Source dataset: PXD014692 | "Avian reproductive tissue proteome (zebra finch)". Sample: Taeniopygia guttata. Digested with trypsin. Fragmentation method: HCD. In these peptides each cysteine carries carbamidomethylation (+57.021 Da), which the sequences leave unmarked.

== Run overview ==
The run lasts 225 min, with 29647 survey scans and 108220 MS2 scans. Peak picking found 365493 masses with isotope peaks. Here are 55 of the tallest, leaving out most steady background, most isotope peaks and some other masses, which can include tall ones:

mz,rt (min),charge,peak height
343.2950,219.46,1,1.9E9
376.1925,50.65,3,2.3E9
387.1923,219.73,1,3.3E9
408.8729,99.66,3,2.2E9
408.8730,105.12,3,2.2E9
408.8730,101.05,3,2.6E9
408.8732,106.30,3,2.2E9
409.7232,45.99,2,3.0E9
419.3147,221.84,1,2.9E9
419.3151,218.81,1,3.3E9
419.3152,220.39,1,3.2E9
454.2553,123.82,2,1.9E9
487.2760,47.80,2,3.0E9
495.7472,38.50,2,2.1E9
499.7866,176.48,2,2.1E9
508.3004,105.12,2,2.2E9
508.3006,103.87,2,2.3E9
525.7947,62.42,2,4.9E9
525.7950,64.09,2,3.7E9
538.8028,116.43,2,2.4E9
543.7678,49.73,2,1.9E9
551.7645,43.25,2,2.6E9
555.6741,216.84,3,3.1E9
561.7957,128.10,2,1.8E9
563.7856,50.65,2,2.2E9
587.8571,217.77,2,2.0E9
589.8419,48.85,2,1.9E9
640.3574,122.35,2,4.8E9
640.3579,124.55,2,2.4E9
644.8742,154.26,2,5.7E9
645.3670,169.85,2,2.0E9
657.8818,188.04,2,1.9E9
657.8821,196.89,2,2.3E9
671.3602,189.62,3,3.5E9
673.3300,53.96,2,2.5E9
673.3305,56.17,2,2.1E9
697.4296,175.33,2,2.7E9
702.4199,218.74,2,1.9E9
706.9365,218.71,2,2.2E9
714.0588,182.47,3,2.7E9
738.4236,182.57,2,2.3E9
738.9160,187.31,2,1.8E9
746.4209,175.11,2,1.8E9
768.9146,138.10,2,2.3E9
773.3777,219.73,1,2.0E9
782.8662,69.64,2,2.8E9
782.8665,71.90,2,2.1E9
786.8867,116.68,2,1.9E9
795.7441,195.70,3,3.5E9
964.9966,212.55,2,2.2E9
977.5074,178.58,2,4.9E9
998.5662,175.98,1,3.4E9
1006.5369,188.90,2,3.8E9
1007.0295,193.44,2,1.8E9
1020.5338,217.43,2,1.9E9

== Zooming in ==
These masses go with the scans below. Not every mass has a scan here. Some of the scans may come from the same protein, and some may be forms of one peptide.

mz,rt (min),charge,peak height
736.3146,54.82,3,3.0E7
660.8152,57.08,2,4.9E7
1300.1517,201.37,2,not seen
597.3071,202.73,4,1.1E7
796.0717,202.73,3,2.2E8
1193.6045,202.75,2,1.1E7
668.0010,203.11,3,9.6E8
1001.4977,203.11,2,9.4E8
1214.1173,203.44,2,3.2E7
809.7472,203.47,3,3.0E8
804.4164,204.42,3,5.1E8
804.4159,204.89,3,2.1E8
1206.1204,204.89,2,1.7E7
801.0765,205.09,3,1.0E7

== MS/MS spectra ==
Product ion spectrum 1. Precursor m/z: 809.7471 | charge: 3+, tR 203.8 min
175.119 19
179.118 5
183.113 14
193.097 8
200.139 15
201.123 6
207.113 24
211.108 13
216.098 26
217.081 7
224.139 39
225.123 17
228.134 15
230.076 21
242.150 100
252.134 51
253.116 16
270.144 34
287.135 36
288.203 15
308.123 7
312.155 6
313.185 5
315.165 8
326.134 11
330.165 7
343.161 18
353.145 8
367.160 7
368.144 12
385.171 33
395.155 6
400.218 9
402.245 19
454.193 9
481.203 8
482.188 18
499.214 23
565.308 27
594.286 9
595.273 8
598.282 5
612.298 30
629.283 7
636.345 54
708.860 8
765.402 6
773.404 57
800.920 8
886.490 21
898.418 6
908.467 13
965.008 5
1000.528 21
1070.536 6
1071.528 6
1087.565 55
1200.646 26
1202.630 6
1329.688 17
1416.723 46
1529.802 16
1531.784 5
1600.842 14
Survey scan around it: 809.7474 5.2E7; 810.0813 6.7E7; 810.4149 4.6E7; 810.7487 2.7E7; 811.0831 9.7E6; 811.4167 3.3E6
Ion assignments: none
Possible peptides: no reliable match

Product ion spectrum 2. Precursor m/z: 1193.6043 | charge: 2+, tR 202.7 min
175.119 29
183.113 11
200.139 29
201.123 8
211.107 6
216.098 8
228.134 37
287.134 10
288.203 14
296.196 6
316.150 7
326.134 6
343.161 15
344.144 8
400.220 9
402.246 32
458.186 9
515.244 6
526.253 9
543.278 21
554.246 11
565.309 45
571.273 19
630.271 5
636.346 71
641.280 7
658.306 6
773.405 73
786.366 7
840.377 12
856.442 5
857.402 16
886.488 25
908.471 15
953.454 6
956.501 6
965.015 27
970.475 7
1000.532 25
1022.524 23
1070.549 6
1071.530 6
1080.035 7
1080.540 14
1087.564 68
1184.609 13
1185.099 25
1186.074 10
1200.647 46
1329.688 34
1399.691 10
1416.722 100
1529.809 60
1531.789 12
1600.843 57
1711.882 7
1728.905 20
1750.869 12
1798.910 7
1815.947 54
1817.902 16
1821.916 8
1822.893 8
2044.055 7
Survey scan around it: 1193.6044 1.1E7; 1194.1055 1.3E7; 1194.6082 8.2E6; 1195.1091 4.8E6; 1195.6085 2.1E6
Ion assignments: 175.119 y1; 288.203 y2; 402.246 y3; 565.309 y4; 636.346 y5; 773.405 y6; 886.488 y7; 1000.532 y8; 1087.564 y9; 1200.647 y10; 1329.688 y11; 1416.722 y12; 1529.809 y13; 1600.843 y14; 1728.905 y15; 1815.947 y16; 908.471 y16++; 965.015 y17++; 2044.055 y18; 1022.524 y18++; 1080.035 y19++; 228.134 b2; 343.161 b3; 458.186 b4; 571.273 b5; 658.306 b6; 786.366 b7; 857.402 b8; 970.475 b9; 1750.869 b16; 1399.691 y12-NH3; 1711.882 y15-NH3; 856.442 y15-NH3++; 1798.910 y16-NH3; 956.501 y17-NH3++; 1071.530 y19-NH3++; 211.107 b2-NH3; 326.134 b3-NH3; 554.246 b5-NH3; 641.280 b6-NH3; 840.377 b8-NH3; 953.454 b9-NH3; 200.139 a2; 543.278 a5; 1185.099 precursor-NH3++; 183.113 int. LS-H2O; 201.123 int. LS; 216.098 int. SQ; 287.134 int. SQA; 316.150 int. N[Deamidated]LS; 344.144 int. LDN[Deamidated]; 400.220 int. LSQA; 1080.540 y19++ M+1
Possible peptides:
* NLDN[Deamidated]LSQALSELSNLHAYNLR (99%)
From: Hemoglobin alpha, subunit D (HBAD, B5FXM1) (or a close relative)

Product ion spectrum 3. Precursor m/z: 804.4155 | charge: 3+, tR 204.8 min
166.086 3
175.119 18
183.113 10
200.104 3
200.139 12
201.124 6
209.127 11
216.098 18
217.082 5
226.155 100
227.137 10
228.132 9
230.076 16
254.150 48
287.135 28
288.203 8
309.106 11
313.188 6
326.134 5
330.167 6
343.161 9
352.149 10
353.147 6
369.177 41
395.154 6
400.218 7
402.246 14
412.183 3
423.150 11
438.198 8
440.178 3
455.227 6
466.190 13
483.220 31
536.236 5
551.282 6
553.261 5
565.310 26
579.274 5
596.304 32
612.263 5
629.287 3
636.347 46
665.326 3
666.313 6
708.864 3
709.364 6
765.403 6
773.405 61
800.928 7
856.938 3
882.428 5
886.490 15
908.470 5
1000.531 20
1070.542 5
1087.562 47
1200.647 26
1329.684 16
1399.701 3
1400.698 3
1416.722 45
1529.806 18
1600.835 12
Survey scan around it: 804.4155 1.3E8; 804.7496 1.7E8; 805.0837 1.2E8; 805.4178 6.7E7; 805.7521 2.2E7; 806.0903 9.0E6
Against scan 2, this peptide measures about 25.03 Da heavier. Shared peaks include scan 2's y8, y9, y10, y11, y12, y13, y14 and y16++. Shifted by that mass: scan 2's b4 to 483.220, b5 to 596.304, b8 to 882.428.
Ion assignments: 175.119 y1; 288.203 y2; 402.246 y3; 565.310 y4; 636.347 y5; 773.405 y6; 886.490 y7; 1000.531 y8; 1087.562 y9; 1200.647 y10; 1329.684 y11; 1416.722 y12; 708.864 y12++; 1529.806 y13; 765.403 y13++; 1600.835 y14; 800.928 y14++; 908.470 y16++; 254.150 b2; 369.177 b3; 483.220 b4; 596.304 b5; 882.428 b8; 1070.542 y9-NH3; 1399.701 y12-NH3; 352.149 b3-NH3; 466.190 b4-NH3; 579.274 b5-NH3; 665.326 b6-H2O; 666.313 b6-NH3; 226.155 a2; 455.227 a4; 183.113 int. LS-H2O; 200.104 int. QA; 200.139 int. NL-CO; 201.124 int. LS; 216.098 int. SQ; 217.082 int. SE; 228.132 int. NL; 230.076 int. DN; 287.135 int. SQA; 313.188 int. QAL; 330.167 int. LSE; 343.161 int. LDN; 400.218 int. LSQA; 1400.698 y12-NH3 M+1
Possible peptides:
* [Delta:H(2)C(2)]-NLDNLSQALSELSNLHAYNLR (80%)
From: Hemoglobin alpha, subunit D (HBAD, B5FXM1) (or a close relative), if the peptide is right

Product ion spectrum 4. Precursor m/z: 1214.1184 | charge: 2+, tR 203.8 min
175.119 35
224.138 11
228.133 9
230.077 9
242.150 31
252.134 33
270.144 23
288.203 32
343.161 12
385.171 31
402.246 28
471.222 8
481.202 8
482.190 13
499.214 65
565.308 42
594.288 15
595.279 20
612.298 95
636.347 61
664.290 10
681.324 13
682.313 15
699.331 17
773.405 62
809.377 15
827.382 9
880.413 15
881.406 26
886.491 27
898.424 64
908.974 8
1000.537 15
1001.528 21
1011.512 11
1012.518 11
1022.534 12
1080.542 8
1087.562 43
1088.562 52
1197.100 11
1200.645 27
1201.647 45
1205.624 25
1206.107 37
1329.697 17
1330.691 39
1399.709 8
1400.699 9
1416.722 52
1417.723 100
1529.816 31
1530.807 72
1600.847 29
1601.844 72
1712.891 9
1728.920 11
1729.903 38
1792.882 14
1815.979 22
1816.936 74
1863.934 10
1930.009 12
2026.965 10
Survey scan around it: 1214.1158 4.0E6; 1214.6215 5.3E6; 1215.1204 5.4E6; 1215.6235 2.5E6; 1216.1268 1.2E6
Against scan 2, this peptide measures about 41.03 Da heavier. The peaks in common include scan 2's y7, y8, y9, y10, y11, y12, y13 and y14. Shifted by that mass: scan 2's b4 to 499.214, b5 to 612.298, b6 to 699.331, b7 to 827.382, b8 to 898.424.
Ion assignments: 175.119 y1; 288.203 y2; 402.246 y3; 565.308 y4; 636.347 y5; 773.405 y6; 886.491 y7; 1000.537 y8; 1087.562 y9; 1200.645 y10; 1329.697 y11; 1416.722 y12; 1529.816 y13; 1600.847 y14; 270.144 b2; 385.171 b3; 499.214 b4; 612.298 b5; 699.331 b6; 827.382 b7; 898.424 b8; 1011.512 b9; 1399.709 y12-NH3; 252.134 b2-H2O; 481.202 b4-H2O; 482.190 b4-NH3; 594.288 b5-H2O; 681.324 b6-H2O; 809.377 b7-H2O; 880.413 b8-H2O; 881.406 b8-NH3; 1080.542 b10-H2O; 242.150 a2; 471.222 a4; 228.133 int. NL; 230.077 int. DN; 343.161 int. LDN; 1012.518 b9 M+1; 1088.562 y9 M+1
Possible peptides:
* [Acetyl]-NLDNLSQALSELSNLHAYNLR (75%)
From: Hemoglobin alpha, subunit D (HBAD, B5FXM1) (or a close relative), if the peptide is right

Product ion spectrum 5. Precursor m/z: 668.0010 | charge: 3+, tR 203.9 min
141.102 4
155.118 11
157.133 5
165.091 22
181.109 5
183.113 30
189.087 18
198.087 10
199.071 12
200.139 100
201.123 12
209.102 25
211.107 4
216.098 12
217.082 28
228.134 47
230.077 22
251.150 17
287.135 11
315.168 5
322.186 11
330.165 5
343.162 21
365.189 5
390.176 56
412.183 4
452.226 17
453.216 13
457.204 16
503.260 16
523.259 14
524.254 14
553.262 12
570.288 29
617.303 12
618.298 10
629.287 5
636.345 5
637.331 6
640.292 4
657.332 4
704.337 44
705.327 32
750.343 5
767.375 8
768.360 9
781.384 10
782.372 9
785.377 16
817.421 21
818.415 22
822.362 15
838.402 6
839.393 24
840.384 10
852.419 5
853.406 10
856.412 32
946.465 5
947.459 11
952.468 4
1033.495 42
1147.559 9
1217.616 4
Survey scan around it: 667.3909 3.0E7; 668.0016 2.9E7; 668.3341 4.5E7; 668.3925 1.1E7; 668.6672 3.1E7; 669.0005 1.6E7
Ion assignments: 390.176 y3; 503.260 y4; 617.303 y5; 704.337 y6; 817.421 y7; 946.465 y8; 1033.495 y9; 1217.616 y11; 228.134 b2; 343.162 b3; 457.204 b4; 570.288 b5; 785.377 b7; 856.412 b8; 211.107 b2-NH3; 553.262 b5-NH3; 640.292 b6-NH3; 767.375 b7-H2O; 768.360 b7-NH3; 838.402 b8-H2O; 839.393 b8-NH3; 952.468 b9-NH3; 200.139 a2; 315.168 a3; 181.109 int. HA-CO; 183.113 int. LS-H2O; 189.087 int. SE-CO; 198.087 int. SQ-H2O; 199.071 int. SE-H2O; 201.123 int. LS; 209.102 int. HA; 216.098 int. SQ; 217.082 int. SE; 230.077 int. DN; 251.150 int. LH; 287.135 int. SQA; 322.186 int. LHA; 330.165 int. LSE; 452.226 int. SNLH
Possible peptides:
* NLDNLSQALSELSNLHAY (99%)
From: Hemoglobin alpha, subunit D (HBAD, B5FXM1) (or a close relative)

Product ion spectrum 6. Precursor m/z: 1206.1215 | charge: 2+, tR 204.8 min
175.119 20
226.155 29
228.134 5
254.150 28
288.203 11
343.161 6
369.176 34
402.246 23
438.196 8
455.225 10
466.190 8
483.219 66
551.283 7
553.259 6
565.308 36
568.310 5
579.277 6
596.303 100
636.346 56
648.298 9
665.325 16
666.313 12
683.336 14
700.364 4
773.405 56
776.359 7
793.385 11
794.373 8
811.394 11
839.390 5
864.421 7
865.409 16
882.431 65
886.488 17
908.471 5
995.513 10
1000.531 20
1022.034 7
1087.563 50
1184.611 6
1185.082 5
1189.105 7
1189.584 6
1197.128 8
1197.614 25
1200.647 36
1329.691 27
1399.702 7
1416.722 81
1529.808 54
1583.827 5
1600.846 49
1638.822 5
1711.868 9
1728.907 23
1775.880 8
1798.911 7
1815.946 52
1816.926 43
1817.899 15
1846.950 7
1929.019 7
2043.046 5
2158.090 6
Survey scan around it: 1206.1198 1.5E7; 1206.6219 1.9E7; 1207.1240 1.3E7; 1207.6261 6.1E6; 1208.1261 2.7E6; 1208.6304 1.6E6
Against scan 2, this peptide measures about 25.03 Da heavier. The peaks in common include that scan's y10, y11, y12, y13, y14, y15, y16 and y16++. Moved by the same mass: that scan's b4 to 483.219, b5 to 596.303, b6 to 683.336, b7 to 811.394, b8 to 882.431.
Ion assignments: 175.119 y1; 288.203 y2; 402.246 y3; 565.308 y4; 636.346 y5; 773.405 y6; 886.488 y7; 1000.531 y8; 1087.563 y9; 1200.647 y10; 1329.691 y11; 1416.722 y12; 1529.808 y13; 1600.846 y14; 1728.907 y15; 1815.946 y16; 908.471 y16++; 1929.019 y17; 2043.046 y18; 1022.034 y18++; 2158.090 y19; 254.150 b2; 369.176 b3; 483.219 b4; 596.303 b5; 683.336 b6; 811.394 b7; 882.431 b8; 995.513 b9; 1638.822 b15; 1775.880 b16; 1399.702 y12-NH3; 1583.827 y14-NH3; 1711.868 y15-NH3; 1798.911 y16-NH3; 466.190 b4-NH3; 579.277 b5-NH3; 665.325 b6-H2O; 666.313 b6-NH3; 793.385 b7-H2O; 794.373 b7-NH3; 864.421 b8-H2O; 865.409 b8-NH3; 226.155 a2; 455.225 a4; 568.310 a5; 1197.614 precursor-NH3++; 228.134 int. NL; 343.161 int. LDN
Possible peptides:
* [Delta:H(2)C(2)]-NLDNLSQALSELSNLHAYNLR (50%)
From: Hemoglobin alpha, subunit D (HBAD, B5FXM1) (or a close relative), if the peptide is right

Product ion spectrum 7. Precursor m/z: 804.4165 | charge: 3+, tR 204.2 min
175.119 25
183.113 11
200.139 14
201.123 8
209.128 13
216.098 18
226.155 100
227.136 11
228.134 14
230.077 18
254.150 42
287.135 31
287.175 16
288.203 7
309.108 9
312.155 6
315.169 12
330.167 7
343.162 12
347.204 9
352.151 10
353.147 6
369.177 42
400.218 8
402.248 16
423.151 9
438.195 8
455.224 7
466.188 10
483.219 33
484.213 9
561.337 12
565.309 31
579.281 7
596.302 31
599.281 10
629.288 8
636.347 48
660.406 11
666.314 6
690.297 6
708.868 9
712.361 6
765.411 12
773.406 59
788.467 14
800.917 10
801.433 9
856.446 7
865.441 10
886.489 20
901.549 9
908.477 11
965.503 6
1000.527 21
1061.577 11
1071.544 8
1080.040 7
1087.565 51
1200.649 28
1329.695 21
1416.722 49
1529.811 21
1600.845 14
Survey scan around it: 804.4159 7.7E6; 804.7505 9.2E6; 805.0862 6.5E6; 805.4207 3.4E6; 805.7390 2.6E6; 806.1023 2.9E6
Relative to scan 2, the neutral mass is about 25.03 Da heavier. Recurring here: that scan's y8, y9, y10, y11, y12, y13, y14 and y16++. Moved by the same mass: scan 2's b4 to 483.219, b5 to 596.302.
Ion assignments: 175.119 y1; 288.203 y2; 402.248 y3; 565.309 y4; 636.347 y5; 773.406 y6; 886.489 y7; 1000.527 y8; 1087.565 y9; 1200.649 y10; 1329.695 y11; 1416.722 y12; 708.868 y12++; 1529.811 y13; 765.411 y13++; 1600.845 y14; 908.477 y16++; 254.150 b2; 369.177 b3; 483.219 b4; 596.302 b5; 856.446 y15-NH3++; 352.151 b3-NH3; 579.281 b5-NH3; 666.314 b6-NH3; 226.155 a2; 455.224 a4; 183.113 int. LS-H2O; 200.139 int. NL-CO; 201.123 int. LS; 216.098 int. SQ; 228.134 int. NL; 230.077 int. DN; 287.135 int. SQA; 312.155 int. LSE-H2O; 315.169 int. NLS; 330.167 int. LSE; 343.162 int. LDN; 400.218 int. LSQA
Possible peptides:
* [Delta:H(2)C(2)]-NLDNLSQALSELSNLHAYNLR (80%)
From: Hemoglobin alpha, subunit D (HBAD, B5FXM1) (or a close relative), if the peptide is right

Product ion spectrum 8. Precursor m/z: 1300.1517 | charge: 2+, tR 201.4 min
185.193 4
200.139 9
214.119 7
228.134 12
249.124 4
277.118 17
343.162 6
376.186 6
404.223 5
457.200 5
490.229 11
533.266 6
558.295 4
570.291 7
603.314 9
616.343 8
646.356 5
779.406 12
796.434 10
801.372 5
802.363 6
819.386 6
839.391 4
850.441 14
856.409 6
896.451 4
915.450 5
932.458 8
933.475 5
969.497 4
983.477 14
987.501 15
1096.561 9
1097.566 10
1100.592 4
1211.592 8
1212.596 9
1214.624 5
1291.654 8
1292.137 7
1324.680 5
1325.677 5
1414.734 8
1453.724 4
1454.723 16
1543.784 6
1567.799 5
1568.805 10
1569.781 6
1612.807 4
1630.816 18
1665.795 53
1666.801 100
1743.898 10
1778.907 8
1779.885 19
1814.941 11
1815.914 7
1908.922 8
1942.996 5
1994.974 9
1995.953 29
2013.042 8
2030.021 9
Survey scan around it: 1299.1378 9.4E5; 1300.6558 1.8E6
Against scan 5, this peptide measures about 597.31 Da heavier. Recurring here: scan 5's b2, b3, b4, b5 and b8. Moved by the same mass: that scan's y3 to 987.501 (y8 here), y4 to 1100.592 (y9 here), y5 to 1214.624 (y10 here), y7 to 1414.734 (y12 here), y8 to 1543.784 (y13 here).
Ion assignments: 616.343 y5; 779.406 y6; 850.441 y7; 987.501 y8; 1100.592 y9; 1214.624 y10; 1414.734 y12; 1543.784 y13; 1630.816 y14; 1743.898 y15; 1814.941 y16; 1942.996 y17; 2030.021 y18; 228.134 b2; 343.162 b3; 457.200 b4; 570.291 b5; 856.409 b8; 969.497 b9; 1612.807 b15; 839.391 b8-NH3; 983.477 b18-H2O++; 200.139 a2; 1291.654 precursor-NH3++
Possible peptides:
* NLDNLSQALSELSNLHAYNLRVD (99%)
From: Hemoglobin alpha, subunit D (HBAD, B5FXM1) (or a close relative)

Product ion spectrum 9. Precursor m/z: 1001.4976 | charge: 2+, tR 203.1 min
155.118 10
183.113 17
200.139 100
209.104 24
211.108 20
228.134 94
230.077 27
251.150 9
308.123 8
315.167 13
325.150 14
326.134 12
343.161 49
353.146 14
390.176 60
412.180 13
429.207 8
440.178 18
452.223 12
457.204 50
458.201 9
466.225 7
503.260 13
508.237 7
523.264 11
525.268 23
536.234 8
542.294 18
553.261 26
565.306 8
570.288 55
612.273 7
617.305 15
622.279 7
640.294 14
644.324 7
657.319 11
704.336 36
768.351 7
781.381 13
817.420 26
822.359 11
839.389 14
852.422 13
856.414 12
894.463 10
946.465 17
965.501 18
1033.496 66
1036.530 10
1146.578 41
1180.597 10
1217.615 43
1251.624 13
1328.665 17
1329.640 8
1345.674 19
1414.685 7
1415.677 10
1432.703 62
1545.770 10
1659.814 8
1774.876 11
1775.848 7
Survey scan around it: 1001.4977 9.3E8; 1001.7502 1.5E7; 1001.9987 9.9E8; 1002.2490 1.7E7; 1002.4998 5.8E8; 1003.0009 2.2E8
Same neutral mass as scan 5, in a different charge state. Shared peaks include that scan's y3, y4, y5, y6, y7, y8, y9 and y11.
Ion assignments: 390.176 y3; 503.260 y4; 617.305 y5; 704.336 y6; 817.420 y7; 946.465 y8; 1033.496 y9; 1146.578 y10; 1217.615 y11; 1345.674 y12; 1432.703 y13; 228.134 b2; 343.161 b3; 457.204 b4; 570.288 b5; 657.319 b6; 856.414 b8; 1414.685 y13-H2O; 1415.677 y13-NH3; 211.108 b2-NH3; 325.150 b3-H2O; 326.134 b3-NH3; 440.178 b4-NH3; 553.261 b5-NH3; 640.294 b6-NH3; 768.351 b7-NH3; 839.389 b8-NH3; 200.139 a2; 315.167 a3; 429.207 a4; 542.294 a5; 209.104 int. HA; 230.077 int. DN; 251.150 int. LH; 452.223 int. SNLH
Possible peptides:
* NLDNLSQALSELSNLHAY (99%)
From: Hemoglobin alpha, subunit D (HBAD, B5FXM1) (or a close relative)

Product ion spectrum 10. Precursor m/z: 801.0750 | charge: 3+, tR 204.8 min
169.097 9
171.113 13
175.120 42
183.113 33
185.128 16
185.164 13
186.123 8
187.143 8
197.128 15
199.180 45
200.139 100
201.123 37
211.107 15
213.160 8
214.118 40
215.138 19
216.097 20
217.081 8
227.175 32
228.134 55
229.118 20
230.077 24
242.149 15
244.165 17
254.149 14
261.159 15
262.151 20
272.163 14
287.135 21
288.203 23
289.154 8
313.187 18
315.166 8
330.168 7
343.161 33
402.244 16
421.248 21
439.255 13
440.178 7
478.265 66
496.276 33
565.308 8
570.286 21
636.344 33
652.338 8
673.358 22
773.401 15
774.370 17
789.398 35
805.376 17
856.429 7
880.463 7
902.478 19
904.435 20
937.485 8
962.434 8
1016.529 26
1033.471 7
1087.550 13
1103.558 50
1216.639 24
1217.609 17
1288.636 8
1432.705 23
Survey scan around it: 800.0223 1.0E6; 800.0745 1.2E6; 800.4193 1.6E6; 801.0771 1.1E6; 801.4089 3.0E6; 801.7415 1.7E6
Against scan 2, the neutral mass is about 15.01 Da heavier. The peaks in common include scan 2's b2, b3, y1, y2, y3, y4 and y5. Moved by the same mass, divided by the ion's charge: scan 2's y19++ to 1087.550.
Ion assignments: 175.120 y1; 288.203 y2; 402.244 y3; 565.308 y4; 636.344 y5; 789.398 y6; 902.478 y7; 1016.529 y8; 1103.558 y9; 1216.639 y10; 673.358 y11++; 1432.705 y12; 773.401 y13++; 1087.550 y19++; 228.134 b2; 343.161 b3; 570.286 b5; 856.429 b8; 211.107 b2-NH3; 440.178 b4-NH3; 200.139 a2; 315.166 a3; 183.113 int. LS-H2O; 185.128 int. AL; 201.123 int. LS; 216.097 int. SQ; 217.081 int. SE; 229.118 int. LD; 230.077 int. DN; 287.135 int. SQA; 313.187 int. QAL; 330.168 int. LSE
Possible peptides:
* NLDNLSQALSELSNLH[Oxidation]AYNLR (75%)
From: Hemoglobin alpha, subunit D (HBAD, B5FXM1) (or a close relative), if the peptide is right

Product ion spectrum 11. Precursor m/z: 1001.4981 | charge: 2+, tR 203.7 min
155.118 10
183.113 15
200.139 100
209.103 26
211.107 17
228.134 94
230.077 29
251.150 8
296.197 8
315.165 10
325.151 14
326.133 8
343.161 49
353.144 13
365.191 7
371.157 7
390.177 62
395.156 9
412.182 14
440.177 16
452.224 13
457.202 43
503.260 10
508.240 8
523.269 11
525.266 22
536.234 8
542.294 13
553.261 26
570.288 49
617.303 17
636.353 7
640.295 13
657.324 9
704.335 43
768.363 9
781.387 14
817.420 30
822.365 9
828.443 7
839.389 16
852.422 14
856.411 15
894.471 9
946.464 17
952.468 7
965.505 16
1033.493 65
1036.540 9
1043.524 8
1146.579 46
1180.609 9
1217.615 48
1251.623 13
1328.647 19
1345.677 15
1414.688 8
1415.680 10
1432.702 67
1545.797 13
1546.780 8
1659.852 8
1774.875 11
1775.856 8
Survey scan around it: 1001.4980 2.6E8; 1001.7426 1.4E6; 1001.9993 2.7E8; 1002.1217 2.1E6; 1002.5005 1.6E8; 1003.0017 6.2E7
Same neutral mass as scan 5, in a different charge state and at about the same time. The peaks in common include scan 5's y3, y4, y5, y6, y7, y8, y9 and y11.
Ion assignments: 390.177 y3; 503.260 y4; 617.303 y5; 704.335 y6; 817.420 y7; 946.464 y8; 1033.493 y9; 1146.579 y10; 1217.615 y11; 1345.677 y12; 1432.702 y13; 1545.797 y14; 1774.875 y16; 228.134 b2; 343.161 b3; 457.202 b4; 570.288 b5; 657.324 b6; 856.411 b8; 508.240 y9-H2O++; 1328.647 y12-NH3; 1414.688 y13-H2O; 1415.680 y13-NH3; 211.107 b2-NH3; 325.151 b3-H2O; 326.133 b3-NH3; 440.177 b4-NH3; 553.261 b5-NH3; 640.295 b6-NH3; 839.389 b8-NH3; 952.468 b9-NH3; 200.139 a2; 315.165 a3; 542.294 a5; 209.103 int. HA; 230.077 int. DN; 251.150 int. LH; 365.191 int. NLH; 452.224 int. SNLH
Possible peptides:
* NLDNLSQALSELSNLHAY (99%)
From: Hemoglobin alpha, subunit D (HBAD, B5FXM1) (or a close relative)

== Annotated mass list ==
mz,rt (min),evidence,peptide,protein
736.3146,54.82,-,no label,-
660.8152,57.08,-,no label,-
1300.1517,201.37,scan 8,NLDNLSQALSELSNLHAYNLRVD,HBAD (or a close relative)
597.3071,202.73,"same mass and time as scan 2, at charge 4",NLDN[Deamidated]LSQALSELSNLHAYNLR,HBAD (or a close relative)
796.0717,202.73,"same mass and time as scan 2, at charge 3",NLDN[Deamidated]LSQALSELSNLHAYNLR,HBAD (or a close relative)
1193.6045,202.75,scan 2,NLDN[Deamidated]LSQALSELSNLHAYNLR,HBAD (or a close relative)
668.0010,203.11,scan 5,NLDNLSQALSELSNLHAY,HBAD (or a close relative)
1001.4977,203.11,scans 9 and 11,NLDNLSQALSELSNLHAY,HBAD (or a close relative)
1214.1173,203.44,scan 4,[Acetyl]-NLDNLSQALSELSNLHAYNLR (uncertain),"HBAD (or a close relative), if the peptide is right"
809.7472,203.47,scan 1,no label,-
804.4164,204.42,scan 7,[Delta:H(2)C(2)]-NLDNLSQALSELSNLHAYNLR (uncertain),"HBAD (or a close relative), if the peptide is right"
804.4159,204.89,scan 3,[Delta:H(2)C(2)]-NLDNLSQALSELSNLHAYNLR (uncertain),"HBAD (or a close relative), if the peptide is right"
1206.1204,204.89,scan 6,[Delta:H(2)C(2)]-NLDNLSQALSELSNLHAYNLR (uncertain),"HBAD (or a close relative), if the peptide is right"
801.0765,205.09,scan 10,NLDNLSQALSELSNLH[Oxidation]AYNLR (uncertain),"HBAD (or a close relative), if the peptide is right"

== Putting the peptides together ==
- Scans 2, 5, 8, 9 and 11: 3 peptides of Hemoglobin alpha, subunit D (HBAD, B5FXM1). These scans cover residues 72-94 of its 141 residues. Scans 3, 4, 6, 7 and 10 may belong here too.